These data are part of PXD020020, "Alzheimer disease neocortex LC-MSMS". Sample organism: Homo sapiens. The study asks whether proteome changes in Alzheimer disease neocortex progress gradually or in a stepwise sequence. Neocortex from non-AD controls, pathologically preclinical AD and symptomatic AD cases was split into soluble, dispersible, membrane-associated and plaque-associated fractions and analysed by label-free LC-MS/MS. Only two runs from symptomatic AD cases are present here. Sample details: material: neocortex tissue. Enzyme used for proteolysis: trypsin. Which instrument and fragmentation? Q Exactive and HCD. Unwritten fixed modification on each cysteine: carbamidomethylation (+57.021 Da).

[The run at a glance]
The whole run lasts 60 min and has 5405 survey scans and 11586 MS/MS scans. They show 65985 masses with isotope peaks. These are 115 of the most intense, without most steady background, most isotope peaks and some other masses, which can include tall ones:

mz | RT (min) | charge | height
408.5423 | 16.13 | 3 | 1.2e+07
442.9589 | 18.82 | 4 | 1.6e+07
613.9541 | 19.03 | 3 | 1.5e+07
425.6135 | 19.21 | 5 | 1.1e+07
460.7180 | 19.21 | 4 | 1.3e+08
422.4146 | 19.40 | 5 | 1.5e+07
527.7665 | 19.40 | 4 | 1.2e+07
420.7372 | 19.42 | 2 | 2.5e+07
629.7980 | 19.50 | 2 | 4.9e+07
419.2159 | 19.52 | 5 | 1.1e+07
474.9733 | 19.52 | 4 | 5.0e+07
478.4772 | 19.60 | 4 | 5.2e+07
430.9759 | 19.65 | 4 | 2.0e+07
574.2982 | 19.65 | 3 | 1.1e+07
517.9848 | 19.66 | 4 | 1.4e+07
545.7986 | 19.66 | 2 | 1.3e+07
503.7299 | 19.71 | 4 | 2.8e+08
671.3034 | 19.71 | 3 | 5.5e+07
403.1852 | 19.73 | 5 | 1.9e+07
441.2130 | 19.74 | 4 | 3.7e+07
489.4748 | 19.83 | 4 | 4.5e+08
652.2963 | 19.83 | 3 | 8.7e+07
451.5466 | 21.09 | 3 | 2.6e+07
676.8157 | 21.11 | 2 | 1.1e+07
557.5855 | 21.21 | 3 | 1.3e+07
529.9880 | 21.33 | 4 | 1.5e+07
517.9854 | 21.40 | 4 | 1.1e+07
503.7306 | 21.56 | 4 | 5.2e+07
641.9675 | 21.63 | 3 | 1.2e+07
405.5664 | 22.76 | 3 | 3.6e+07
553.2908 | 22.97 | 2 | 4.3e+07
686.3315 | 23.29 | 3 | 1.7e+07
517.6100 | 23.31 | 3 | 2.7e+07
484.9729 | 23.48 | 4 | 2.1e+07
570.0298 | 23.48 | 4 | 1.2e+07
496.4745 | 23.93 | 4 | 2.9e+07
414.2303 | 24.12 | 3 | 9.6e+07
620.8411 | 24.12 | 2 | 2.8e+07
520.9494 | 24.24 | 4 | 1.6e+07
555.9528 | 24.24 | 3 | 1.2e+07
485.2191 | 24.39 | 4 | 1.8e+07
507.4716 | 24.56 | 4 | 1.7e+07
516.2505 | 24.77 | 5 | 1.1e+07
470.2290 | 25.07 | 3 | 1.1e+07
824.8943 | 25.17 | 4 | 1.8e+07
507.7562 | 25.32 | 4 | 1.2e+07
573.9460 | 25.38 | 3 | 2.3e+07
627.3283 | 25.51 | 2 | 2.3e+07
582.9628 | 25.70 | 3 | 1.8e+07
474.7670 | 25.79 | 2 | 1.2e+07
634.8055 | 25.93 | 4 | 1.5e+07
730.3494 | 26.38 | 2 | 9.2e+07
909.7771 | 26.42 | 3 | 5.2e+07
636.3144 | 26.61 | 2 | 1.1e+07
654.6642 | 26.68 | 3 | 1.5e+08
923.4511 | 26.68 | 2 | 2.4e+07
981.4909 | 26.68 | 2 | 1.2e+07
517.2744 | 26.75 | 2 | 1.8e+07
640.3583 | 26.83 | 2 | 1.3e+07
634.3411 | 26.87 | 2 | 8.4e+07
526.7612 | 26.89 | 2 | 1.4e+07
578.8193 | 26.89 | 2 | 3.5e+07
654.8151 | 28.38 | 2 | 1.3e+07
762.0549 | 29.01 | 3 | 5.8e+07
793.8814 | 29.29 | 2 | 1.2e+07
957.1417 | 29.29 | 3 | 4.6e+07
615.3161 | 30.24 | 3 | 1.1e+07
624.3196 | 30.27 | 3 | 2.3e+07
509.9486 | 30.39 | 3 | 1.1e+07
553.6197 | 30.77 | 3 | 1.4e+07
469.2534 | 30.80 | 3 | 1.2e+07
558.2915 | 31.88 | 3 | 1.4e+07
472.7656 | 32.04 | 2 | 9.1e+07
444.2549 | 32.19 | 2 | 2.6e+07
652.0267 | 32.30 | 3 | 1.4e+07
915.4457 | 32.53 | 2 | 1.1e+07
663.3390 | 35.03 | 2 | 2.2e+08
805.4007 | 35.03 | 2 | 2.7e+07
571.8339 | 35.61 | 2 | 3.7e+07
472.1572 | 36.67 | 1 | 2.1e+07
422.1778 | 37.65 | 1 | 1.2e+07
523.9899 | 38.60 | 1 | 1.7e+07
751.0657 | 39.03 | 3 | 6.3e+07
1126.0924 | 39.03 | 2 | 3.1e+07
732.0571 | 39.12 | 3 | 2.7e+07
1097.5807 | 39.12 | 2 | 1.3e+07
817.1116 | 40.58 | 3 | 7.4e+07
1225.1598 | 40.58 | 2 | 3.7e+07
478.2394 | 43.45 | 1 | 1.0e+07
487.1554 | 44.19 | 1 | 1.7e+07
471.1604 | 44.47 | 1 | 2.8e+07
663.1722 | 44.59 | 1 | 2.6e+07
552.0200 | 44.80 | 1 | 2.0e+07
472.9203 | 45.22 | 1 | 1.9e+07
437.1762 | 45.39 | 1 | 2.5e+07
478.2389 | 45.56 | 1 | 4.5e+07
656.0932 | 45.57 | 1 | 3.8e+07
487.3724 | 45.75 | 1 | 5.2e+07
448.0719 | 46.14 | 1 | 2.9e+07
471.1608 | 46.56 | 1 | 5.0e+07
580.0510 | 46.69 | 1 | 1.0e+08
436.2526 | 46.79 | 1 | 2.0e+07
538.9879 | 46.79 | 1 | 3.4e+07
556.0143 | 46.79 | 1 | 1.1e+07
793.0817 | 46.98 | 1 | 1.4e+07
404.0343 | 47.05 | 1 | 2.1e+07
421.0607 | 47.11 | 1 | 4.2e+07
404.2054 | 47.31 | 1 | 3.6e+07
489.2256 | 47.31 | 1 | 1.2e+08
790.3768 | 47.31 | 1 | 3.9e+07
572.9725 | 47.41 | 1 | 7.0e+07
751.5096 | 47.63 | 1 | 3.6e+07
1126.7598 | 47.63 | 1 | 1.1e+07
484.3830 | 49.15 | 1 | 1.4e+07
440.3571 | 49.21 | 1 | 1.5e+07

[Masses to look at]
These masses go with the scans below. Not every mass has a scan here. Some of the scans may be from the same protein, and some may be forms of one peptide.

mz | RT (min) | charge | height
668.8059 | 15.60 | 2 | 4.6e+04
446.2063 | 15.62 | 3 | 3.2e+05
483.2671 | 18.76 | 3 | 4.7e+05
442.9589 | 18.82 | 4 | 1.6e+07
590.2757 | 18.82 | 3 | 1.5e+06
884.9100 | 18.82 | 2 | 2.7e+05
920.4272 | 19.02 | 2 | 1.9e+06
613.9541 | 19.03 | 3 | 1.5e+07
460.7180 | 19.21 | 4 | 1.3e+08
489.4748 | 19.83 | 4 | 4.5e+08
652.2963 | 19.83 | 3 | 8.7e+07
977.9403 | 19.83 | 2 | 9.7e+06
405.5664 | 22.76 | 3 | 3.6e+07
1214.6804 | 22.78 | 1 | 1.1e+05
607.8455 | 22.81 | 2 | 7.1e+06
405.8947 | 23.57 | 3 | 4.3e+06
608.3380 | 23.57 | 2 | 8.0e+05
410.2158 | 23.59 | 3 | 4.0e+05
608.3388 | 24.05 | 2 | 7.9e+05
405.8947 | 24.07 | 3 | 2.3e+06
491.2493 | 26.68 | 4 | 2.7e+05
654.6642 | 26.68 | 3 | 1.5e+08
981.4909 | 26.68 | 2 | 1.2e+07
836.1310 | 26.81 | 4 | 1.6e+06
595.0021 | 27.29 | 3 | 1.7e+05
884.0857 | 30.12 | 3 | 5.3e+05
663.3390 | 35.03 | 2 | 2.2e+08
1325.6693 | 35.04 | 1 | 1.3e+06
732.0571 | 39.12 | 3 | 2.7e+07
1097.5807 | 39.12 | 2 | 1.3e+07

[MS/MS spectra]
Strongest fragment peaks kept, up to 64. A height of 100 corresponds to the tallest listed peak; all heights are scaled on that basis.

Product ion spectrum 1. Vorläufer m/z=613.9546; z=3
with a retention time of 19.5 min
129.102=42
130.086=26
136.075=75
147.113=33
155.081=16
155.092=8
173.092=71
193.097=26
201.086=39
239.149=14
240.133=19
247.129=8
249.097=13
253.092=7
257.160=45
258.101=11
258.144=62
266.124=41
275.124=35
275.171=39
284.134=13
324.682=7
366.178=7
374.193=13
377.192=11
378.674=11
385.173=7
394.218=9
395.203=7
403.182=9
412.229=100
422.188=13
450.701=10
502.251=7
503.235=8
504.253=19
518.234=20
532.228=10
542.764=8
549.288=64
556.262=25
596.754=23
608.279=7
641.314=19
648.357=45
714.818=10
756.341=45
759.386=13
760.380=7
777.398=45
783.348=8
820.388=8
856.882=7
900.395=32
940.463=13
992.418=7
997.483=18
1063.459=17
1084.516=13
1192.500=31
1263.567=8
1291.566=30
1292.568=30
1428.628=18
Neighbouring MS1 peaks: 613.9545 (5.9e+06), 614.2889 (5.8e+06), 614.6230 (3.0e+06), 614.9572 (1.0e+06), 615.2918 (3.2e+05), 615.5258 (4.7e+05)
Peptide call: AEFRHDSGYEVHHQK (0.99)
Source protein: Amyloid-beta precursor protein (APP, P05067)
Labelled peaks: 147.113 (y1); 275.171 (y2); 412.229 (y3); 549.288 (y4); 648.357 (y5); 324.682 (y5++); 777.398 (y6); 940.463 (y7); 997.483 (y8); 1084.516 (y9); 542.764 (y9++); 820.388 (y13++); 201.086 (b2); 504.253 (b4); 641.314 (b5); 756.341 (b6); 378.674 (b6++); 422.188 (b7++); 900.395 (b8); 450.701 (b8++); 1063.459 (b9); 532.228 (b9++); 1192.500 (b10); 596.754 (b10++); 1291.566 (b11); 1428.628 (b12); 714.818 (b12++); 783.348 (b13++); 129.102 (y1-H2O); 130.086 (y1-NH3); 257.160 (y2-H2O); 258.144 (y2-NH3); 394.218 (y3-H2O); 395.203 (y3-NH3); 759.386 (y6-H2O); 760.380 (y6-NH3); 173.092 (a2); 1263.567 (a11); 608.279 (p-NH3+++); 247.129 (HH-CO internal); 253.092 (HD internal); 266.124 (HQ internal); 275.124 (HH internal); 366.178 (EVH internal); 374.193 (VHH internal); 403.182 (HHQ internal); 502.251 (VHHQ internal); 503.235 (EVHH internal); 556.262 (FRHD internal); 136.075 (immonium Y); 1292.568 (b11 13C)

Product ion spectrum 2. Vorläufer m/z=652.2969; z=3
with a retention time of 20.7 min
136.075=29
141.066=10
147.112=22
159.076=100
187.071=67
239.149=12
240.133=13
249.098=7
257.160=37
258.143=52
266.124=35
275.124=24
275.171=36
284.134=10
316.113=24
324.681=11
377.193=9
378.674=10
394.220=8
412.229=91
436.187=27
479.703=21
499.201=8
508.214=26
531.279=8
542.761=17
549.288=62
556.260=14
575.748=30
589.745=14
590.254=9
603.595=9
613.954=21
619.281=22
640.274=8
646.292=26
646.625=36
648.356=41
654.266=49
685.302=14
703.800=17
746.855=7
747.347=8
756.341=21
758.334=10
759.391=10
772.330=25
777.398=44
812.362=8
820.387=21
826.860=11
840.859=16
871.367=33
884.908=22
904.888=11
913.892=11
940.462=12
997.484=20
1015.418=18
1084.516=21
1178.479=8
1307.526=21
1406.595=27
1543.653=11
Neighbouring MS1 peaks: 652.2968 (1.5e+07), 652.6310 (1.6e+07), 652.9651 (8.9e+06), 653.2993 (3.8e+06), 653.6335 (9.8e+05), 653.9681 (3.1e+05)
Relative to scan 1, this peptide measures about 115.03 Da heavier. Recurring here: scan 1's y5, y5++, y6, y7, y8, y9, y9++ and y13++. Shifted by that mass, divided by the ion's charge: that scan's b2 to 316.113 (b3 here), b4 to 619.281 (b5 here), b5 to 756.341 (b6 here), b6 to 871.367 (b7 here), b6++ to 436.187 (b7++ here).
Peptide call: DAEFRHDSGYEVHHQK (0.99)
Source protein: Amyloid-beta precursor protein (APP, P05067)
Labelled peaks: 147.112 (y1); 275.171 (y2); 412.229 (y3); 549.288 (y4); 648.356 (y5); 324.681 (y5++); 777.398 (y6); 940.462 (y7); 997.484 (y8); 1084.516 (y9); 542.761 (y9++); 746.855 (y12++); 820.387 (y13++); 884.908 (y14++); 613.954 (y15+++); 187.071 (b2); 316.113 (b3); 619.281 (b5); 756.341 (b6); 378.674 (b6++); 871.367 (b7); 436.187 (b7++); 479.703 (b8++); 1015.418 (b9); 508.214 (b9++); 1178.479 (b10); 589.745 (b10++); 1307.526 (b11); 654.266 (b11++); 1406.595 (b12); 703.800 (b12++); 1543.653 (b13); 772.330 (b13++); 840.859 (b14++); 904.888 (b15++); 257.160 (y2-H2O); 258.143 (y2-NH3); 394.220 (y3-H2O); 531.279 (y4-H2O); 759.391 (y6-H2O); 159.076 (a2); 646.292 (p-H2O+++); 646.625 (p-NH3+++); 266.124 (HQ internal); 275.124 (HH internal); 556.260 (FRHD internal); 136.075 (immonium Y)

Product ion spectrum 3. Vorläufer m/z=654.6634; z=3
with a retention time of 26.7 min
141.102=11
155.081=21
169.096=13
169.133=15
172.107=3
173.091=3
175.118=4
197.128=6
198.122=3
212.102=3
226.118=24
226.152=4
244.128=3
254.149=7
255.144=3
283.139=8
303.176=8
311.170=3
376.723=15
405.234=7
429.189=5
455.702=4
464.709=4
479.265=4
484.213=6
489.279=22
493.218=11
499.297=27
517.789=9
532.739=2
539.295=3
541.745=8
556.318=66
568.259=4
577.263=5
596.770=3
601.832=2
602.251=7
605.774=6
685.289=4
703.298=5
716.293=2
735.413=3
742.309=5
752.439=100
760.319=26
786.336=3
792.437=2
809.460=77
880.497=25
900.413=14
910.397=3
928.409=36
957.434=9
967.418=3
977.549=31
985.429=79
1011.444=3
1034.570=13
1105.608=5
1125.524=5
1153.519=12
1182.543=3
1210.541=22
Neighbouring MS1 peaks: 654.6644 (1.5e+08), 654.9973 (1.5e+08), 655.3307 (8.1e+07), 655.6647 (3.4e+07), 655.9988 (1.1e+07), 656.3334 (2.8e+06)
Peptide call: SGDRGETGPAGPAGPVGPVGAR (0.99)
Source protein: Collagen alpha-1(I) chain (COL1A1, P02452)
Labelled peaks: 175.118 (y1); 303.176 (y3); 499.297 (y5); 556.318 (y6); 752.439 (y8); 376.723 (y8++); 809.460 (y9); 405.234 (y9++); 880.497 (y10); 977.549 (y11); 489.279 (y11++); 1034.570 (y12); 517.789 (y12++); 1105.608 (y13); 601.832 (y14++); 602.251 (b6); 703.298 (b7); 760.319 (b8); 429.189 (b9++); 928.409 (b10); 464.709 (b10++); 985.429 (b11); 493.218 (b11++); 541.745 (b12++); 1153.519 (b13); 577.263 (b13++); 1210.541 (b14); 605.774 (b14++); 539.295 (y6-NH3); 735.413 (y8-NH3); 792.437 (y9-NH3); 685.289 (b7-H2O); 742.309 (b8-H2O); 910.397 (b10-H2O); 455.702 (b10-H2O++); 967.418 (b11-H2O); 484.213 (b11-H2O++); 532.739 (b12-H2O++); 568.259 (b13-H2O++); 596.770 (b14-H2O++); 900.413 (a10); 957.434 (a11); 1125.524 (a13); 1182.543 (a14); 141.102 (PA-CO internal); 155.081 (GP internal); 169.096 (PA internal); 169.133 (PV-CO internal); 197.128 (PV internal); 226.118 (GPA internal); 254.149 (GPV internal); 283.139 (GPAG internal); 311.170 (GPVG internal)

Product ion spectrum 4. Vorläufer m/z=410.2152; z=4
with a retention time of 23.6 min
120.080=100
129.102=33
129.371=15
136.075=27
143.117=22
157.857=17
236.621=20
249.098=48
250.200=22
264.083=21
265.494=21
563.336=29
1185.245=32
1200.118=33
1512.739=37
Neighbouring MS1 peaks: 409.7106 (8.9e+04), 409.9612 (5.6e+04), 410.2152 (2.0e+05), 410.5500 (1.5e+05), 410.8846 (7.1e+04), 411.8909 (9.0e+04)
Peptide call: KLVSQEEMEFIQR isolated at M+1 (0.60)
Source protein: Alpha-ketoglutarate dehydrogenase component 4 (KGD4, P82909), if the peptide is right
Labelled peaks: 563.336 (y4); 120.080 (immonium F)

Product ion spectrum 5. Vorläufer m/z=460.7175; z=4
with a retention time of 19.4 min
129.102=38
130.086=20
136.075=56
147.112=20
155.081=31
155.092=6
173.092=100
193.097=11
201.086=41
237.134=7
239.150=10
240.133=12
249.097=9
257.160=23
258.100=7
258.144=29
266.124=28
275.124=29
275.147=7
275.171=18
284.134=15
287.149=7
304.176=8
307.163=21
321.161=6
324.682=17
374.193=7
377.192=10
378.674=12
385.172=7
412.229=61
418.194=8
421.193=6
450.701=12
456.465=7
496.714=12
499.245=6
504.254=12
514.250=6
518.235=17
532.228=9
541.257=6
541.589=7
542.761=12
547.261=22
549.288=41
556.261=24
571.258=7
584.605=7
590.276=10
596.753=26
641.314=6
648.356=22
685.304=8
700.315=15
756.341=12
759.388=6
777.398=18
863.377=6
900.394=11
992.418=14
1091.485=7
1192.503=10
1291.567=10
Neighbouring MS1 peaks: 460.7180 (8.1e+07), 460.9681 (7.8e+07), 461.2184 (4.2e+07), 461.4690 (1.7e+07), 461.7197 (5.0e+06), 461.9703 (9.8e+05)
Same neutral mass as scan 1, at another charge and at about the same time. Shared peaks include scan 1's y1, y2, y3, y4, y5, y5++, y6 and y9++.
Peptide call: AEFRHDSGYEVHHQK (0.99)
Source protein: Amyloid-beta precursor protein (APP, P05067)
Labelled peaks: 147.112 (y1); 275.171 (y2); 412.229 (y3); 549.288 (y4); 275.147 (y4++); 648.356 (y5); 324.682 (y5++); 777.398 (y6); 499.245 (y8++); 542.761 (y9++); 547.261 (y13+++); 590.276 (y14+++); 201.086 (b2); 504.254 (b4); 641.314 (b5); 321.161 (b5++); 756.341 (b6); 378.674 (b6++); 900.394 (b8); 450.701 (b8++); 532.228 (b9++); 1192.503 (b10); 596.753 (b10++); 1291.567 (b11); 129.102 (y1-H2O); 130.086 (y1-NH3); 257.160 (y2-H2O); 258.144 (y2-NH3); 759.388 (y6-H2O); 173.092 (a2); 456.465 (p-NH3++++); 237.134 (VH internal); 266.124 (HQ internal); 275.124 (HH internal); 304.176 (FR internal); 374.193 (VHH internal); 556.261 (FRHD internal); 136.075 (immonium Y)

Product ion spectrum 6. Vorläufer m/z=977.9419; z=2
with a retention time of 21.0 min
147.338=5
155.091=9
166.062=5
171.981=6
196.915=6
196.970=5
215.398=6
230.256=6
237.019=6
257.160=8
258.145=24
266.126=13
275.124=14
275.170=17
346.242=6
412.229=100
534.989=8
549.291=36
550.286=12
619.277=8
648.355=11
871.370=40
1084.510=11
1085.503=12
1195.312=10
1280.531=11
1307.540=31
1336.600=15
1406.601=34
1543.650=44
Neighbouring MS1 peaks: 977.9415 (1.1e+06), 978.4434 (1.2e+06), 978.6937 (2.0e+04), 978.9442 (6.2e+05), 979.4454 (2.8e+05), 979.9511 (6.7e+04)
The same neutral mass as scan 2, at another charge and at about the same time. Shared peaks include that scan's b11, b12, b13, y2, y3, y4, y5 and y9.
Peptide call: DAEFRHDSGYEVHHQK (0.90)
Source protein: Amyloid-beta precursor protein (APP, P05067)
Labelled peaks: 275.170 (y2); 412.229 (y3); 549.291 (y4); 648.355 (y5); 1084.510 (y9); 1336.600 (y11); 619.277 (b5); 871.370 (b7); 1307.540 (b11); 1406.601 (b12); 1543.650 (b13); 257.160 (y2-H2O); 258.145 (y2-NH3); 275.124 (HH internal)

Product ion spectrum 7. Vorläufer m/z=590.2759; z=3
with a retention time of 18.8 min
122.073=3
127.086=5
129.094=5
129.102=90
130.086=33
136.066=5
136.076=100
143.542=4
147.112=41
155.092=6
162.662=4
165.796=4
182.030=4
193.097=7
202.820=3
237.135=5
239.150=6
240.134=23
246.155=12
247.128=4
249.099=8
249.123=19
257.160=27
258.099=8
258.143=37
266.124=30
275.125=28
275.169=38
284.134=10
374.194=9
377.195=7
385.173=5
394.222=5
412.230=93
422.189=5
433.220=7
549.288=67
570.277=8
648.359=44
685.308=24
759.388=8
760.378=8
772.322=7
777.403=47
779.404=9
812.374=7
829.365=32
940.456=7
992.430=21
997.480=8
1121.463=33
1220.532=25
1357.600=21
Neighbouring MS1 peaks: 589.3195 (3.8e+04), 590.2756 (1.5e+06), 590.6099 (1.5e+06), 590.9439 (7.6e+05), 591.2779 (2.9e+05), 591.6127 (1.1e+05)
Against scan 5, this peptide measures about 71.04 Da lighter. Recurring here: scan 5's y1, y2, y3, y4, y5 and y6. Moved by the same mass: that scan's b4 to 433.220 (b3 here), b5 to 570.277 (b4 here), b6 to 685.308 (b5 here), b8 to 829.365 (b7 here), b10 to 1121.463 (b9 here).
Peptide call: EFRHDSGYEVHHQK (0.99)
Source protein: Amyloid-beta precursor protein (APP, P05067)
Labelled peaks: 147.112 (y1); 275.169 (y2); 412.230 (y3); 549.288 (y4); 648.359 (y5); 777.403 (y6); 940.456 (y7); 997.480 (y8); 433.220 (b3); 570.277 (b4); 685.308 (b5); 772.322 (b6); 829.365 (b7); 992.430 (b8); 1121.463 (b9); 1220.532 (b10); 1357.600 (b11); 129.102 (y1-H2O); 130.086 (y1-NH3); 257.160 (y2-H2O); 258.143 (y2-NH3); 394.222 (y3-H2O); 759.388 (y6-H2O); 760.378 (y6-NH3); 249.123 (a2); 237.135 (VH internal); 247.128 (HH-CO internal); 266.124 (HQ internal); 275.125 (HH internal); 374.194 (VHH internal); 136.076 (immonium Y)

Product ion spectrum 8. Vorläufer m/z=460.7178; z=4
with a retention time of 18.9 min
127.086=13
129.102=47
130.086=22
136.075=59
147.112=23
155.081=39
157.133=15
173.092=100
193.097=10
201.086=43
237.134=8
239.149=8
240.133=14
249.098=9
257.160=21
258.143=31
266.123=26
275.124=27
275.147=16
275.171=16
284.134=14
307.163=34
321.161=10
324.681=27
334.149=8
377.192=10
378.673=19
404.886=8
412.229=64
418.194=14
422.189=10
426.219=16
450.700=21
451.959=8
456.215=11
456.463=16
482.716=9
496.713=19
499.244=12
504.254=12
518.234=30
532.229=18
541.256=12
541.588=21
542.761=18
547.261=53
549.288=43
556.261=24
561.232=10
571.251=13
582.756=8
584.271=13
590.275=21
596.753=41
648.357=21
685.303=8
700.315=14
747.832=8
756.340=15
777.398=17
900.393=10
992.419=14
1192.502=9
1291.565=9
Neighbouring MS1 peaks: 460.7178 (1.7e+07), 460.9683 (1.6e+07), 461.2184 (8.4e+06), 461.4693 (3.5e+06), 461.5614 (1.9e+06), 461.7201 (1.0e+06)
Same neutral mass as scan 1, in a different charge state. Shared peaks include that scan's y1, y2, y3, y4, y5, y5++, y6 and y9++.
Peptide call: AEFRHDSGYEVHHQK (0.99)
Source protein: Amyloid-beta precursor protein (APP, P05067)
Labelled peaks: 147.112 (y1); 275.171 (y2); 412.229 (y3); 549.288 (y4); 275.147 (y4++); 648.357 (y5); 324.681 (y5++); 777.398 (y6); 499.244 (y8++); 542.761 (y9++); 547.261 (y13+++); 590.275 (y14+++); 201.086 (b2); 504.254 (b4); 321.161 (b5++); 756.340 (b6); 378.673 (b6++); 422.189 (b7++); 900.393 (b8); 450.700 (b8++); 532.229 (b9++); 1192.502 (b10); 596.753 (b10++); 1291.565 (b11); 129.102 (y1-H2O); 130.086 (y1-NH3); 257.160 (y2-H2O); 258.143 (y2-NH3); 173.092 (a2); 456.215 (p-H2O++++); 456.463 (p-NH3++++); 237.134 (VH internal); 266.123 (HQ internal); 275.124 (HH internal); 556.261 (FRHD internal); 136.075 (immonium Y)

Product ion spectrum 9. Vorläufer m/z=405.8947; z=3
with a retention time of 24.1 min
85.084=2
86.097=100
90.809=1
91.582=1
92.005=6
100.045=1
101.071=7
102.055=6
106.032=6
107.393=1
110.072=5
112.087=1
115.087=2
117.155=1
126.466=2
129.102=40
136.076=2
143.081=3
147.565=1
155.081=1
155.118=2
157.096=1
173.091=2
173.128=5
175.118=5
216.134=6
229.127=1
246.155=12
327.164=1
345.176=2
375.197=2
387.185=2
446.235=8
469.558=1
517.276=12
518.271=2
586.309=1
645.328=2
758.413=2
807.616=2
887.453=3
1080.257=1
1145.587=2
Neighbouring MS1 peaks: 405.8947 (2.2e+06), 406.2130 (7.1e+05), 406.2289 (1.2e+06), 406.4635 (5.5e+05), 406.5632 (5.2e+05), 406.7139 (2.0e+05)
Peptide call: LSKELQAAQ[Deamidated]AR (0.99)
Source protein: Apolipoprotein E (APOE, P02649)
Labelled peaks: 175.118 (y1); 246.155 (y2); 375.197 (y3); 446.235 (y4); 517.276 (y5); 645.328 (y6); 758.413 (y7); 887.453 (y8); 229.127 (y2-NH3); 173.128 (a2); 115.087 (AA-CO internal); 143.081 (AA internal); 216.134 (SK internal); 327.164 (SKE-H2O internal); 345.176 (SKE internal); 86.097 (immonium L/I); 101.071 (immonium Q); 102.055 (immonium E); 112.087 (immonium R-NH3)

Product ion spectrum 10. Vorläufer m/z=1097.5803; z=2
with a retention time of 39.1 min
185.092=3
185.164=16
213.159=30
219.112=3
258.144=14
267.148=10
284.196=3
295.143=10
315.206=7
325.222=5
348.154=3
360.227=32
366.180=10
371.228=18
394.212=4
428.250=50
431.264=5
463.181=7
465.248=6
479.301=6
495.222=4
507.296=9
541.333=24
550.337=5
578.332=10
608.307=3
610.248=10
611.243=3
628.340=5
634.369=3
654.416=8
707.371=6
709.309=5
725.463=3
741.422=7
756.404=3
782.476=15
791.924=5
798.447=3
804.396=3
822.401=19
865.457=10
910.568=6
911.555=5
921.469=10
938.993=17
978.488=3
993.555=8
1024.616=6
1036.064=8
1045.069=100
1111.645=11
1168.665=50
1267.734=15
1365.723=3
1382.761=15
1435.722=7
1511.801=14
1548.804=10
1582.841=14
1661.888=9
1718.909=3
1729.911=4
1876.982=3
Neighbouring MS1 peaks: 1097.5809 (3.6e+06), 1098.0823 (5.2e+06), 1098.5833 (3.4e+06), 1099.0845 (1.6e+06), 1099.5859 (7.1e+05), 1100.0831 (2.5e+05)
Peptide call: LVFFAEDVGSNKGAIIGLMVGG (0.99)
Source protein: Amyloid-beta precursor protein (APP, P05067)
Labelled peaks: 213.159 (b2); 360.227 (b3); 507.296 (b4); 578.332 (b5); 707.371 (b6); 822.401 (b7); 921.469 (b8); 978.488 (b9); 1435.722 (b14); 1548.804 (b15); 1661.888 (b16); 1718.909 (b17); 628.340 (y14-H2O++); 804.396 (b7-H2O); 185.164 (a2); 479.301 (a4); 550.337 (a5); 284.196 (IIG internal); 348.154 (FAE internal); 366.180 (FFA internal); 394.212 (VFF internal); 463.181 (FAED internal); 465.248 (VFFA internal); 495.222 (FFAE internal)

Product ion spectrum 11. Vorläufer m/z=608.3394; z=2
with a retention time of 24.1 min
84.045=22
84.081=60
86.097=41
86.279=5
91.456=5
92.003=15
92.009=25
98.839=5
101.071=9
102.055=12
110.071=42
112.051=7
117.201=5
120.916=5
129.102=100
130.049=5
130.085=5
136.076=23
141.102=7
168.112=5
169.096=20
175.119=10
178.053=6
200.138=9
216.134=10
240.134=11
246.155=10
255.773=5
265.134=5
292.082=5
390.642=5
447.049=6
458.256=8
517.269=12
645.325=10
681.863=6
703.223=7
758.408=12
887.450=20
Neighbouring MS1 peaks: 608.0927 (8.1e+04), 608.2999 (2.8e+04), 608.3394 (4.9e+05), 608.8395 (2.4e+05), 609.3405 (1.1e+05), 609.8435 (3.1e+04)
The same neutral mass as scan 9, at another charge and at about the same time. The peaks in common include scan 9's y1, y2, y5, y6, y7 and y8.
Peptide call: LSKELQAAQ[Deamidated]AR (0.95)
Source protein: Apolipoprotein E (APOE, P02649)
Labelled peaks: 175.119 (y1); 246.155 (y2); 517.269 (y5); 645.325 (y6); 758.408 (y7); 887.450 (y8); 458.256 (b4); 84.045 (immonium E-H2O); 84.081 (immonium K-NH3); 86.097 (immonium L/I); 101.071 (immonium Q); 102.055 (immonium E)

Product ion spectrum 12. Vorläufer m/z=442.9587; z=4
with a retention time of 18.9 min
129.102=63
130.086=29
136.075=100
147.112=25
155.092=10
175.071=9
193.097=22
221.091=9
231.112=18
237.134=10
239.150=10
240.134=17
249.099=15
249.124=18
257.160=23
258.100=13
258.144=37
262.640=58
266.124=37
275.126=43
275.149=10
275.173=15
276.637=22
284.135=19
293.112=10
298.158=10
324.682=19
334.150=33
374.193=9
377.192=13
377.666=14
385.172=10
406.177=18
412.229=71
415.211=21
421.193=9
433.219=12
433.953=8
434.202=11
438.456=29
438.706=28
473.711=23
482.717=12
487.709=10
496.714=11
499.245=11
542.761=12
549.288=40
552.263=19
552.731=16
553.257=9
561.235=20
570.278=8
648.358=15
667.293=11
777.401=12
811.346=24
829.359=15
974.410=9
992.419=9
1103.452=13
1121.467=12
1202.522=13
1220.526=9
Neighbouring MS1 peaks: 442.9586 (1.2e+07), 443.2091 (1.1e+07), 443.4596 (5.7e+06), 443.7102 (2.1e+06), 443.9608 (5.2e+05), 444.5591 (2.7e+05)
The same neutral mass as scan 7, at another charge and at about the same time. The peaks in common include scan 7's b9, b10, y1, y2, y3, y4, y5 and y6.
Peptide call: EFRHDSGYEVHHQK (0.99)
Source protein: Amyloid-beta precursor protein (APP, P05067)
Labelled peaks: 147.112 (y1); 275.173 (y2); 412.229 (y3); 549.288 (y4); 275.149 (y4++); 648.358 (y5); 324.682 (y5++); 777.401 (y6); 499.245 (y8++); 542.761 (y9++); 433.219 (b3); 570.278 (b4); 829.359 (b7); 992.419 (b8); 496.714 (b8++); 1121.467 (b9); 561.235 (b9++); 1220.526 (b10); 129.102 (y1-H2O); 130.086 (y1-NH3); 257.160 (y2-H2O); 258.144 (y2-NH3); 415.211 (b3-H2O); 552.263 (b4-H2O); 553.257 (b4-NH3); 276.637 (b4-H2O++); 667.293 (b5-H2O); 334.150 (b5-H2O++); 377.666 (b6-H2O++); 811.346 (b7-H2O); 406.177 (b7-H2O++); 974.410 (b8-H2O); 487.709 (b8-H2O++); 1103.452 (b9-H2O); 1202.522 (b10-H2O); 249.124 (a2); 438.456 (p-H2O++++); 438.706 (p-NH3++++); 193.097 (GY-CO internal); 221.091 (GY internal); 237.134 (VH internal); 266.124 (HQ internal); 275.126 (HH internal); 293.112 (YE internal); 374.193 (VHH internal); 136.075 (immonium Y)

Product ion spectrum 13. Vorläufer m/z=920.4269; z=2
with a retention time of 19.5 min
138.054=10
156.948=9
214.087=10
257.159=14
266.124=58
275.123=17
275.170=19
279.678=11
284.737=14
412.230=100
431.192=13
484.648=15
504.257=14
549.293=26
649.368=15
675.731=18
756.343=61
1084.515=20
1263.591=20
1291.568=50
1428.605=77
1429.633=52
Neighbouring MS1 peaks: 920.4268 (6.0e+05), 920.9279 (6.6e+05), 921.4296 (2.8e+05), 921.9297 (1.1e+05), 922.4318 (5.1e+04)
The same neutral mass as scan 5, in a different charge state and at about the same time. The peaks in common include that scan's b4, b6, b11, y2, y3 and y4.
Peptide call: AEFRHDSGYEVHHQK (0.90)
Source protein: Amyloid-beta precursor protein (APP, P05067)
Labelled peaks: 275.170 (y2); 412.230 (y3); 549.293 (y4); 1084.515 (y9); 504.257 (b4); 756.343 (b6); 1291.568 (b11); 257.159 (y2-H2O); 266.124 (HQ internal); 275.123 (HH internal)

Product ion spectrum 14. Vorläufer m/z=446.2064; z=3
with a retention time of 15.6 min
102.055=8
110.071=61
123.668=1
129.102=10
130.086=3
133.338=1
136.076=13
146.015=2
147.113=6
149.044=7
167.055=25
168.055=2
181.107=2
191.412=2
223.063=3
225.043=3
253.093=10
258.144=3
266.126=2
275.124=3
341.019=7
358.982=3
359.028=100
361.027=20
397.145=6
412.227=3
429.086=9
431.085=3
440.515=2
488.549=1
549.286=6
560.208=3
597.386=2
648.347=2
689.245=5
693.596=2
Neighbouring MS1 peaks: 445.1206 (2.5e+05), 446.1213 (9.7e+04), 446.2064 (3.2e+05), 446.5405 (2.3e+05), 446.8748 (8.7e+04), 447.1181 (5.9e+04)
Compared with scan 12, the neutral mass is about 432.21 Da lighter. Shared peaks include that scan's y1, y3, y4 and y5. Moved by the same mass: that scan's b7 to 397.145 (b4 here), b8 to 560.208 (b5 here), b9 to 689.245 (b6 here).
Peptide call: HDSGYEVHHQK (0.99)
Source protein: Amyloid-beta precursor protein (APP, P05067)
Labelled peaks: 147.113 (y1); 412.227 (y3); 549.286 (y4); 648.347 (y5); 253.093 (b2); 397.145 (b4); 560.208 (b5); 689.245 (b6); 129.102 (y1-H2O); 130.086 (y1-NH3); 258.144 (y2-NH3); 102.055 (immonium E); 110.071 (immonium H); 136.076 (immonium Y)

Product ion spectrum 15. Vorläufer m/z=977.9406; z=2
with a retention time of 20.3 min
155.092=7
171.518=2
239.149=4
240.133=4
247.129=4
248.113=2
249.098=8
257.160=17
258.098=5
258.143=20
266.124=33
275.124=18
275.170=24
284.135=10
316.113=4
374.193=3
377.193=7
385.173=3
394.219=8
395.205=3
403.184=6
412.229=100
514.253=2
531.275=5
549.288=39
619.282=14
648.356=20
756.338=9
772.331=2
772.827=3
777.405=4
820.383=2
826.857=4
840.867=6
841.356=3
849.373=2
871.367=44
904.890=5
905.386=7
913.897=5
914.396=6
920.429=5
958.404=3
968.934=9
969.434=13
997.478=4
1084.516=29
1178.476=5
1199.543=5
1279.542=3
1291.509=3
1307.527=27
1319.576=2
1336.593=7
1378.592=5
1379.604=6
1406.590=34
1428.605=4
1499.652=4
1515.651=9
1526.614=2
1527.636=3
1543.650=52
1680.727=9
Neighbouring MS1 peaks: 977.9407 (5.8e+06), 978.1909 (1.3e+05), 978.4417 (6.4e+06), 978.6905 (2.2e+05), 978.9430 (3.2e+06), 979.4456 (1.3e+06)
Same neutral mass as scan 2, in a different charge state and at about the same time. The peaks in common include scan 2's y2, y3, y4, y5, y6, y8, y9 and y13++.
Peptide call: DAEFRHDSGYEVHHQK (0.99)
Source protein: Amyloid-beta precursor protein (APP, P05067)
Labelled peaks: 275.170 (y2); 412.229 (y3); 549.288 (y4); 648.356 (y5); 777.405 (y6); 997.478 (y8); 1084.516 (y9); 1199.543 (y10); 1336.593 (y11); 820.383 (y13++); 920.429 (y15++); 316.113 (b3); 619.282 (b5); 756.338 (b6); 871.367 (b7); 958.404 (b8); 1178.476 (b10); 1307.527 (b11); 1406.590 (b12); 1543.650 (b13); 772.331 (b13++); 1680.727 (b14); 840.867 (b14++); 904.890 (b15++); 257.160 (y2-H2O); 258.143 (y2-NH3); 394.219 (y3-H2O); 395.205 (y3-NH3); 531.275 (y4-H2O); 1319.576 (y11-NH3); 1526.614 (b13-NH3); 1378.592 (a12); 1515.651 (a13); 968.934 (p-H2O++); 969.434 (p-NH3++); 247.129 (HH-CO internal); 266.124 (HQ internal); 275.124 (HH internal); 374.193 (VHH internal); 403.184 (HHQ internal); 905.386 (b15++ 13C); 1379.604 (a12 13C)

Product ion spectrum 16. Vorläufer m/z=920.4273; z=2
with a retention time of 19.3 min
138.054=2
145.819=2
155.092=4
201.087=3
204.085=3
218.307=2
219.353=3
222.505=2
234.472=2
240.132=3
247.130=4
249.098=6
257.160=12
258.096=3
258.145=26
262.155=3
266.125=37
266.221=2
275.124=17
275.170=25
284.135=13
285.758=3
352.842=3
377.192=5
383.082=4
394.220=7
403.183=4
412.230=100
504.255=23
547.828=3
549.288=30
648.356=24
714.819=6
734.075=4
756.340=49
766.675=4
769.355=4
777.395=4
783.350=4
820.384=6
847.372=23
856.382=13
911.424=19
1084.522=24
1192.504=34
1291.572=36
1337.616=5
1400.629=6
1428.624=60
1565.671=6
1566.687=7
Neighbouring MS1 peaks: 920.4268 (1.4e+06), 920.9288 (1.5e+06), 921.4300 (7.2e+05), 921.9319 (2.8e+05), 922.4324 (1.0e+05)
Same precursor as scan 13 and at about the same time. Recurring here: scan 13's b4, b6, b11, y2, y3, y4 and y9.
Peptide call: AEFRHDSGYEVHHQK (0.99)
Source protein: Amyloid-beta precursor protein (APP, P05067)
Labelled peaks: 275.170 (y2); 412.230 (y3); 549.288 (y4); 648.356 (y5); 777.395 (y6); 1084.522 (y9); 820.384 (y13++); 201.087 (b2); 504.255 (b4); 756.340 (b6); 1192.504 (b10); 1291.572 (b11); 1428.624 (b12); 714.819 (b12++); 1565.671 (b13); 783.350 (b13++); 847.372 (b14++); 257.160 (y2-H2O); 258.145 (y2-NH3); 394.220 (y3-H2O); 1400.629 (a12); 911.424 (p-H2O++); 247.130 (HH-CO internal); 266.125 (HQ internal); 275.124 (HH internal); 403.183 (HHQ internal); 1566.687 (b13 13C)

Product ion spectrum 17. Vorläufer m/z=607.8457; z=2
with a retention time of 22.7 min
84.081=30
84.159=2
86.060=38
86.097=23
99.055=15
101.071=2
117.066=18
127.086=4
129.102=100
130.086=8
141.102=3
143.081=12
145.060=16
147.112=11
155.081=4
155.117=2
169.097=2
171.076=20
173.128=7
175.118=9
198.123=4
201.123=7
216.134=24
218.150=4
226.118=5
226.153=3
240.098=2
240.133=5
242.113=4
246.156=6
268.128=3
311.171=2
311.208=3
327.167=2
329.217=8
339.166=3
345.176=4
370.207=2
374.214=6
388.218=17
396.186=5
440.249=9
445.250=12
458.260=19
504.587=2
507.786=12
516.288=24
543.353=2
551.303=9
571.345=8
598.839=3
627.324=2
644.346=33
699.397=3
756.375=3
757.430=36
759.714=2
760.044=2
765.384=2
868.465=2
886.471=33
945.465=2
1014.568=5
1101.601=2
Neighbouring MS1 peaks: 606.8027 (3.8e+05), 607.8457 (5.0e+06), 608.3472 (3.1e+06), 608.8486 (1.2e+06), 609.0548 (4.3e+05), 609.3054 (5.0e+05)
Compared with scan 9, the neutral mass is about 0.99 Da lighter. Recurring here: scan 9's y1 and y2. Moved by the same mass: scan 9's y3 to 374.214, y4 to 445.250, y5 to 516.288, y6 to 644.346, y7 to 757.430.
Peptide call: LSKELQAAQAR (0.99)
Source protein: Apolipoprotein E (APOE, P02649)
Labelled peaks: 175.118 (y1); 246.156 (y2); 374.214 (y3); 445.250 (y4); 516.288 (y5); 644.346 (y6); 757.430 (y7); 886.471 (y8); 1014.568 (y9); 507.786 (y9++); 1101.601 (y10); 551.303 (y10++); 201.123 (b2); 329.217 (b3); 458.260 (b4); 571.345 (b5); 699.397 (b6); 627.324 (y6-NH3); 868.465 (y8-H2O); 311.208 (b3-H2O); 440.249 (b4-H2O); 173.128 (a2); 543.353 (a5); 598.839 (p-H2O++); 143.081 (AA internal); 198.123 (SK-H2O internal); 216.134 (SK internal); 327.167 (SKE-H2O internal); 345.176 (SKE internal); 84.081 (immonium K-NH3); 86.097 (immonium L/I); 101.071 (immonium Q)

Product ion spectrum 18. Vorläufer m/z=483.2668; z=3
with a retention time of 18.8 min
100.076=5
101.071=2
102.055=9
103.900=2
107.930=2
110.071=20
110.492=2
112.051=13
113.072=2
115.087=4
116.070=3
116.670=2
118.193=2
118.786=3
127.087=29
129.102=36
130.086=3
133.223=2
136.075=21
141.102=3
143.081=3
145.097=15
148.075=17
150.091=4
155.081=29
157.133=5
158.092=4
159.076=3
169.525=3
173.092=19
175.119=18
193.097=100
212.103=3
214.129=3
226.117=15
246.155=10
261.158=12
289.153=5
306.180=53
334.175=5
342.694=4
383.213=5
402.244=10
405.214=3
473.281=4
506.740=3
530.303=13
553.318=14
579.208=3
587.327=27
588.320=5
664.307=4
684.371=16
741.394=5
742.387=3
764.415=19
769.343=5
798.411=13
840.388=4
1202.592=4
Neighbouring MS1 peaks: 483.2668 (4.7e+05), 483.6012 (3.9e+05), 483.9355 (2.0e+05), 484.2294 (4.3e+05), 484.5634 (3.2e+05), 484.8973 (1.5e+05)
Peptide call: GRKGPGPGGPGGAGVAR (0.99)
Source protein: Neurogranin (NRGN, Q92686)
Labelled peaks: 175.119 (y1); 246.155 (y2); 402.244 (y4); 473.281 (y5); 530.303 (y6); 587.327 (y7); 684.371 (y8); 342.694 (y8++); 741.394 (y9); 798.411 (y10); 214.129 (b2); 553.318 (b6); 764.415 (b9); 158.092 (y1-NH3); 334.175 (y8-NH3++); 212.103 (GPG internal)

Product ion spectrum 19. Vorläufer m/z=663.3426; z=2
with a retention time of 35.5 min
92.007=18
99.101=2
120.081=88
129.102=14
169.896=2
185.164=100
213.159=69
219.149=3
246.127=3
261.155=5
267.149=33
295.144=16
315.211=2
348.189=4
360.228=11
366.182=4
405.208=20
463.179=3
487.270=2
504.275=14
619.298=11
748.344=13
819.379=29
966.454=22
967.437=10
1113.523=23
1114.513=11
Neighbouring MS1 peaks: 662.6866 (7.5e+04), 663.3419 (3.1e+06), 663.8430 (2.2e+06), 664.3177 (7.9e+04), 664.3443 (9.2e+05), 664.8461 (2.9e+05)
Peptide call: LVFFAEDVGSNK (0.99)
Source protein: Amyloid-beta precursor protein (APP, P05067)
Labelled peaks: 261.155 (y2); 348.189 (y3); 405.208 (y4); 504.275 (y5); 619.298 (y6); 748.344 (y7); 819.379 (y8); 966.454 (y9); 1113.523 (y10); 213.159 (b2); 360.228 (b3); 129.102 (y1-H2O); 185.164 (a2); 267.149 (FF-CO internal); 295.144 (FF internal); 366.182 (FFA internal); 463.179 (FAED internal); 120.081 (immonium F)

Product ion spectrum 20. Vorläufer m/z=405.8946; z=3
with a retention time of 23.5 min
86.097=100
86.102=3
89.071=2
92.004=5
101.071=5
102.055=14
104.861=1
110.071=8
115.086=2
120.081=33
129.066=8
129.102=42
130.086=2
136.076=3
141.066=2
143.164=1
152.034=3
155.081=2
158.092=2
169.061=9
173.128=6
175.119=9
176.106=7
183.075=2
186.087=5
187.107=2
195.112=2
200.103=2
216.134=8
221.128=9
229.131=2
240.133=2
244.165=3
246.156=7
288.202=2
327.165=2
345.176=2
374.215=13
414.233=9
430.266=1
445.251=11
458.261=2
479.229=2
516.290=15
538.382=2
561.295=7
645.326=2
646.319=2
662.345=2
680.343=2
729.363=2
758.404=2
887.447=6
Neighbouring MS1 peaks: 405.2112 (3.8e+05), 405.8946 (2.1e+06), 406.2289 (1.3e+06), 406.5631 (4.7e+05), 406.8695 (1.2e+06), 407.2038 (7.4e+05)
The same precursor as scan 9. A modification may sit on another residue here, which would move the fragments between the two sites. The peaks in common include scan 9's y1, y2, y6, y7 and y8.
Peptide call: LSKELQ[Deamidated]AAQAR (0.99)
Source protein: Apolipoprotein E (APOE, P02649)
Labelled peaks: 175.119 (y1); 246.156 (y2); 374.215 (y3); 445.251 (y4); 516.290 (y5); 645.326 (y6); 758.404 (y7); 887.447 (y8); 458.261 (b4); 158.092 (y1-NH3); 229.131 (y2-NH3); 173.128 (a2); 430.266 (a4); 200.103 (AQ internal); 216.134 (SK internal); 327.165 (SKE-H2O internal); 345.176 (SKE internal); 86.097 (immonium L/I); 101.071 (immonium Q); 102.055 (immonium E)

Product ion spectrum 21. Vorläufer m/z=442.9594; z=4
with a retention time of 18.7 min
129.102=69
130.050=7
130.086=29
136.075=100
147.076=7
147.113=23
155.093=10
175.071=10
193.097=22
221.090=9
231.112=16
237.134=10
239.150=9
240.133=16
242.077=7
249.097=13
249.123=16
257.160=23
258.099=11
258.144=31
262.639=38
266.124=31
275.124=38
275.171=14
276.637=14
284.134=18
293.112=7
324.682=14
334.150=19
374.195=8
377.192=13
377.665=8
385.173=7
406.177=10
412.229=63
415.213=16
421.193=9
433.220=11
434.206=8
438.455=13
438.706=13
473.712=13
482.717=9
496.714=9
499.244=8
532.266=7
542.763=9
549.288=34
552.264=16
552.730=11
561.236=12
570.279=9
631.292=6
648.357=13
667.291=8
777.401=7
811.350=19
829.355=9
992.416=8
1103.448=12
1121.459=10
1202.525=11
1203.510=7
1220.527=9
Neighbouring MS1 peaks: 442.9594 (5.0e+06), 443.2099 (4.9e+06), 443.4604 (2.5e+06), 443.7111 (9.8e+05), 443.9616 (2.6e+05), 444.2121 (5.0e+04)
The same neutral mass as scan 7, in a different charge state and at about the same time. Shared peaks include that scan's b9, b10, y1, y2, y3, y4, y5 and y6.
Peptide call: EFRHDSGYEVHHQK (0.99)
Source protein: Amyloid-beta precursor protein (APP, P05067)
Labelled peaks: 147.113 (y1); 275.171 (y2); 412.229 (y3); 549.288 (y4); 648.357 (y5); 324.682 (y5++); 777.401 (y6); 499.244 (y8++); 542.763 (y9++); 433.220 (b3); 570.279 (b4); 829.355 (b7); 992.416 (b8); 496.714 (b8++); 1121.459 (b9); 561.236 (b9++); 1220.527 (b10); 129.102 (y1-H2O); 130.086 (y1-NH3); 257.160 (y2-H2O); 258.144 (y2-NH3); 532.266 (y4-NH3); 415.213 (b3-H2O); 552.264 (b4-H2O); 276.637 (b4-H2O++); 667.291 (b5-H2O); 334.150 (b5-H2O++); 377.665 (b6-H2O++); 811.350 (b7-H2O); 406.177 (b7-H2O++); 1103.448 (b9-H2O); 552.730 (b9-NH3++); 1202.525 (b10-H2O); 1203.510 (b10-NH3); 249.123 (a2); 438.455 (p-H2O++++); 438.706 (p-NH3++++); 193.097 (GY-CO internal); 221.090 (GY internal); 237.134 (VH internal); 266.124 (HQ internal); 275.124 (HH internal); 293.112 (YE internal); 374.195 (VHH internal); 136.075 (immonium Y)

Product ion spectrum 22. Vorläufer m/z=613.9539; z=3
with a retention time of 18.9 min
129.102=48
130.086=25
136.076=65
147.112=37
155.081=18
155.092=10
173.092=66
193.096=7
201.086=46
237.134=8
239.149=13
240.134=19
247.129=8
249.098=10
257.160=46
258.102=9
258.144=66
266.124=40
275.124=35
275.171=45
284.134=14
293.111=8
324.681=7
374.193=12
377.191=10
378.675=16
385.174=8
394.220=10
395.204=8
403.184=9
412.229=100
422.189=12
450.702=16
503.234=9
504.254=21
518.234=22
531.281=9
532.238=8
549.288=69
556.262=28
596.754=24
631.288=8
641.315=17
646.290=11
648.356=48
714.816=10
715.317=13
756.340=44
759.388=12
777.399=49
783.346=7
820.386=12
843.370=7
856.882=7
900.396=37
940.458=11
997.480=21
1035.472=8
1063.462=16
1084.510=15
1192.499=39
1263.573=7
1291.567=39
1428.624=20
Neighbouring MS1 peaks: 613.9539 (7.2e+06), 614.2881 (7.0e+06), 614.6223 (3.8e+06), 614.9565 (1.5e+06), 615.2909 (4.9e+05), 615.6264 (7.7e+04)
The same neutral mass as scan 16, at another charge and at about the same time. Recurring here: that scan's b13++, y2, y3, y4, y5, y6, y9 and y13++.
Peptide call: AEFRHDSGYEVHHQK (0.99)
Source protein: Amyloid-beta precursor protein (APP, P05067)
Labelled peaks: 147.112 (y1); 275.171 (y2); 412.229 (y3); 549.288 (y4); 648.356 (y5); 324.681 (y5++); 777.399 (y6); 940.458 (y7); 997.480 (y8); 1084.510 (y9); 820.386 (y13++); 201.086 (b2); 504.254 (b4); 641.315 (b5); 756.340 (b6); 378.675 (b6++); 843.370 (b7); 422.189 (b7++); 900.396 (b8); 450.702 (b8++); 1063.462 (b9); 532.238 (b9++); 1192.499 (b10); 596.754 (b10++); 1291.567 (b11); 646.290 (b11++); 1428.624 (b12); 714.816 (b12++); 783.346 (b13++); 129.102 (y1-H2O); 130.086 (y1-NH3); 257.160 (y2-H2O); 258.144 (y2-NH3); 394.220 (y3-H2O); 395.204 (y3-NH3); 531.281 (y4-H2O); 759.388 (y6-H2O); 173.092 (a2); 1263.573 (a11); 237.134 (VH internal); 247.129 (HH-CO internal); 266.124 (HQ internal); 275.124 (HH internal); 293.111 (YE internal); 374.193 (VHH internal); 403.184 (HHQ internal); 503.234 (EVHH internal); 556.262 (FRHD internal); 136.076 (immonium Y); 715.317 (b12++ 13C)

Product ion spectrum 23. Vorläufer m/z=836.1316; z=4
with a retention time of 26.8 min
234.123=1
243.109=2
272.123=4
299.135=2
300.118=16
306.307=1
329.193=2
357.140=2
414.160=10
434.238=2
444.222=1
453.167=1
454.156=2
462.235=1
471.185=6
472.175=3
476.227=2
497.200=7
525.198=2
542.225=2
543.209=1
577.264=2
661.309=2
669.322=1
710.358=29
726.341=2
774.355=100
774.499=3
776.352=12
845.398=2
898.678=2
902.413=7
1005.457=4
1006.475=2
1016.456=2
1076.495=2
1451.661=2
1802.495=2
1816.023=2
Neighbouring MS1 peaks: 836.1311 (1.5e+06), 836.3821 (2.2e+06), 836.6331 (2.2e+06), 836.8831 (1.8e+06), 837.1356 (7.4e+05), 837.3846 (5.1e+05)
Peptide call: GFSGLDGAKGDAGPAGPKGEP[Oxidation]GSP[Oxidation]GENGAP[Oxidation]GQM[Oxidation]GPR (0.30)
Source protein: Collagen alpha-1(I) chain (COL1A1, P02452), if the peptide is right
Labelled peaks: 329.193 (y3); 476.227 (y4); 661.309 (y6); 774.355 (y7); 845.398 (y8); 902.413 (y9); 1016.456 (y10); 462.235 (b5); 577.264 (b6); 1005.457 (b11); 1076.495 (b12); 710.358 (y7-CH4SO); 444.222 (b5-H2O); 434.238 (a5); 243.109 (NGA internal); 299.135 (P[Oxidation]GQ internal); 300.118 (GEP[Oxidation] internal); 357.140 (GEP[Oxidation]G internal); 414.160 (P[Oxidation]GEN internal); 471.185 (P[Oxidation]GENG internal)

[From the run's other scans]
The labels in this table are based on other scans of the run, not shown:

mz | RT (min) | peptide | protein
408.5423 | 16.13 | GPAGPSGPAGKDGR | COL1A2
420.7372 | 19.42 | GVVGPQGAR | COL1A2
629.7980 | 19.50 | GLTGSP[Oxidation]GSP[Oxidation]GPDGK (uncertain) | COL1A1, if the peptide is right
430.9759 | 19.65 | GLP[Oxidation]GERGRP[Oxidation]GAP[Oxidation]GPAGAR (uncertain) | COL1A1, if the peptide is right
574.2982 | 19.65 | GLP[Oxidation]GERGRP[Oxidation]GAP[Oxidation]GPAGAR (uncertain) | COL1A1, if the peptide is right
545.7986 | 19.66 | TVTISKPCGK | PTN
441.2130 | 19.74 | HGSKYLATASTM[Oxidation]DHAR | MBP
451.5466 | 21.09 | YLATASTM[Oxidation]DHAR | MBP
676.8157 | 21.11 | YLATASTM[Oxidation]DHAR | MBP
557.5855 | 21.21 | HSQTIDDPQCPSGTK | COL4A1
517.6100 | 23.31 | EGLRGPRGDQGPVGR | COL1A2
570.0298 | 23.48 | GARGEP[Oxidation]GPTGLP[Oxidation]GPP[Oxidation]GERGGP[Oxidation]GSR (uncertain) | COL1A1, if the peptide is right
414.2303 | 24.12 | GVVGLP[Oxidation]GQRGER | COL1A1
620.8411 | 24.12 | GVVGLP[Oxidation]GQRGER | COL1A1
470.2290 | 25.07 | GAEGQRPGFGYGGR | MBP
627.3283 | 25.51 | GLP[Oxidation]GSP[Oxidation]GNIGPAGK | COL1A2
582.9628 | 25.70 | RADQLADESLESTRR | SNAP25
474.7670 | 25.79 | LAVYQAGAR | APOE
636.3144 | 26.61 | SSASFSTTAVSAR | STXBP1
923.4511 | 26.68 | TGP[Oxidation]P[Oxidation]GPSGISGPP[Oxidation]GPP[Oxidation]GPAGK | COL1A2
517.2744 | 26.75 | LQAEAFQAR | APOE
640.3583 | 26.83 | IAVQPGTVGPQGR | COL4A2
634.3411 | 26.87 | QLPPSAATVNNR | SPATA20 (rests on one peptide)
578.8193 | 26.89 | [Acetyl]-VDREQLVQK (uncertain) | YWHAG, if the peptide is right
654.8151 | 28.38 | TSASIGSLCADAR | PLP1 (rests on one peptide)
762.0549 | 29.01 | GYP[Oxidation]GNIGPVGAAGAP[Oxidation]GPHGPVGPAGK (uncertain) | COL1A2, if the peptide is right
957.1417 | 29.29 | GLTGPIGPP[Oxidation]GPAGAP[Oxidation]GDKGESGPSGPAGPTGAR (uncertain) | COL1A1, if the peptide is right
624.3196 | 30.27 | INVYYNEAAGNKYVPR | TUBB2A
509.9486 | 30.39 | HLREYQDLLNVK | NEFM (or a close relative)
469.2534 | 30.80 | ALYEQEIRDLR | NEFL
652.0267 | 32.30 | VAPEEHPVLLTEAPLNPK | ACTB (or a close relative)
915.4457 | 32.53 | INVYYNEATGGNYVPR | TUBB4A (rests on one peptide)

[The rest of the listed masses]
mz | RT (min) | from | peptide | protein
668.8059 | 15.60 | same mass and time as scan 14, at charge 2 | HDSGYEVHHQK | APP
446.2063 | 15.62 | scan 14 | HDSGYEVHHQK | APP
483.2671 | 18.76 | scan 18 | GRKGPGPGGPGGAGVAR | NRGN
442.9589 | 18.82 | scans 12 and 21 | EFRHDSGYEVHHQK | APP
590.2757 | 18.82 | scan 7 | EFRHDSGYEVHHQK | APP
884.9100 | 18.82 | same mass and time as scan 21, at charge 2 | EFRHDSGYEVHHQK | APP
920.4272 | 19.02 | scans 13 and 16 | AEFRHDSGYEVHHQK | APP
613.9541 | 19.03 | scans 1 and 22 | AEFRHDSGYEVHHQK | APP
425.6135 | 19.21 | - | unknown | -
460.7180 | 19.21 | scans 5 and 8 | AEFRHDSGYEVHHQK | APP
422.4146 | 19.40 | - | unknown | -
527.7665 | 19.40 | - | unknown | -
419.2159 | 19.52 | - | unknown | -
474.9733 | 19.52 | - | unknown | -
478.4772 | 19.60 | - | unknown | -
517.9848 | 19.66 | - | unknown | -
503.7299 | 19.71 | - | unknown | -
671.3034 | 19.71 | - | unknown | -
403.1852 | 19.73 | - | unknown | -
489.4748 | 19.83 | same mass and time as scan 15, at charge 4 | DAEFRHDSGYEVHHQK | APP
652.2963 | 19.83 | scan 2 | DAEFRHDSGYEVHHQK | APP
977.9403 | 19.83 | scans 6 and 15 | DAEFRHDSGYEVHHQK | APP
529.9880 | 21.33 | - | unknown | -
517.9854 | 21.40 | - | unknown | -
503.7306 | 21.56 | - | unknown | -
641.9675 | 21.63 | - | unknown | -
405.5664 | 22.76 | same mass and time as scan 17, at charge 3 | LSKELQAAQAR | APOE
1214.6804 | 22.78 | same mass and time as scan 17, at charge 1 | LSKELQAAQAR | APOE
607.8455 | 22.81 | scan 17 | LSKELQAAQAR | APOE
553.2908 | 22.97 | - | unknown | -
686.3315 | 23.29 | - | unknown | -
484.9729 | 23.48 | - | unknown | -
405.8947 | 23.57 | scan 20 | LSKELQ[Deamidated]AAQAR | APOE
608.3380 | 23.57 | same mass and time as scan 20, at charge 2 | LSKELQ[Deamidated]AAQAR | APOE
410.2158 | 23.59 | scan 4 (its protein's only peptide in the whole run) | KLVSQEEMEFIQR isolated at M+1 (uncertain) | KGD4, if the peptide is right (rests on one peptide)
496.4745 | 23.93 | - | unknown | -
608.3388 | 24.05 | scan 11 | LSKELQAAQ[Deamidated]AR | APOE
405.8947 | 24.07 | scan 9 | LSKELQAAQ[Deamidated]AR | APOE
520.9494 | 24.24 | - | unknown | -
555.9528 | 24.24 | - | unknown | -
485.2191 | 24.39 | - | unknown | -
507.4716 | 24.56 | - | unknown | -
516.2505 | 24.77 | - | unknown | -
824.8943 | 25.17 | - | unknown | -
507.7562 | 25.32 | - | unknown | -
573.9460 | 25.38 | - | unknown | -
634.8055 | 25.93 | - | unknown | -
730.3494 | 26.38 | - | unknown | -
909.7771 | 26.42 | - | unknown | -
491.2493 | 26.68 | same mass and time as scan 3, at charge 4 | SGDRGETGPAGPAGPVGPVGAR | COL1A1
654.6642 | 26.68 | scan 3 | SGDRGETGPAGPAGPVGPVGAR | COL1A1
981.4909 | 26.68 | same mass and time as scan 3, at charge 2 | SGDRGETGPAGPAGPVGPVGAR | COL1A1
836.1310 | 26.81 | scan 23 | GFSGLDGAKGDAGPAGPKGEP[Oxidation]GSP[Oxidation]GENGAP[Oxidation]GQM[Oxidation]GPR (only a guess) | COL1A1, if the peptide is right
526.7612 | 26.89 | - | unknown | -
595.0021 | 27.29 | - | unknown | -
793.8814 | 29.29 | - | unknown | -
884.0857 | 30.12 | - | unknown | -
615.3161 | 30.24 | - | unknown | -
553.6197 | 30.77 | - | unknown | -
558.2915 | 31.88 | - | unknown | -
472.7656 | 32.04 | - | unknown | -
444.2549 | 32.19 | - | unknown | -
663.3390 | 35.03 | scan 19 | LVFFAEDVGSNK | APP
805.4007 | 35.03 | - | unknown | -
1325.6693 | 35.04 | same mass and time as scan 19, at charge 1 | LVFFAEDVGSNK | APP
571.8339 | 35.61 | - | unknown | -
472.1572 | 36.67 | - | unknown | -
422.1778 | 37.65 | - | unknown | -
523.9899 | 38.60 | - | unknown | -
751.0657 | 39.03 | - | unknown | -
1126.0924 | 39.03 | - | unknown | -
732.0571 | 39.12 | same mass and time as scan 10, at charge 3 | LVFFAEDVGSNKGAIIGLMVGG | APP
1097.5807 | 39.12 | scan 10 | LVFFAEDVGSNKGAIIGLMVGG | APP
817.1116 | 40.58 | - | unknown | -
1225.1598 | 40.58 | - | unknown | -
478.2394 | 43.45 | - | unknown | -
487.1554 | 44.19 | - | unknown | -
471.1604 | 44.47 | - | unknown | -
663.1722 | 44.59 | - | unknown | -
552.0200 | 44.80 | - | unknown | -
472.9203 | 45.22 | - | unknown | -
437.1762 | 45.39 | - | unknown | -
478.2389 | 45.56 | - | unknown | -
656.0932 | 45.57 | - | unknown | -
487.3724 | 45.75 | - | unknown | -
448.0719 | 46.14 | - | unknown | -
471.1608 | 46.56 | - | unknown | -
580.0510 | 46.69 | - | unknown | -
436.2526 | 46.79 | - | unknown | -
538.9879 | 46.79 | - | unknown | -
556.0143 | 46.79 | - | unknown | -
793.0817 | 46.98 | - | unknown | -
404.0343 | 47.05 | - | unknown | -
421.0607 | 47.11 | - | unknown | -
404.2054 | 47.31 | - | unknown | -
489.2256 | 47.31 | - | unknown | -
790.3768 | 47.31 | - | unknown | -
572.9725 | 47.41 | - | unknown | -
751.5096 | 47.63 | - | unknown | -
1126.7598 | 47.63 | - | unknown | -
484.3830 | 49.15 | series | probably an ethoxylated polymer, one of a series with steps of C2H4O | -
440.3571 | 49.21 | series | probably an ethoxylated polymer, one of a series with steps of C2H4O | -

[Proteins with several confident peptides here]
- Scans 1, 2, 5, 6, 7, 8, 10, 12, 13, 14, 15, 16, 19, 21 and 22: 6 peptides of Amyloid-beta precursor protein (APP, P05067). These scans cover residues 672-709 of its 770 residues.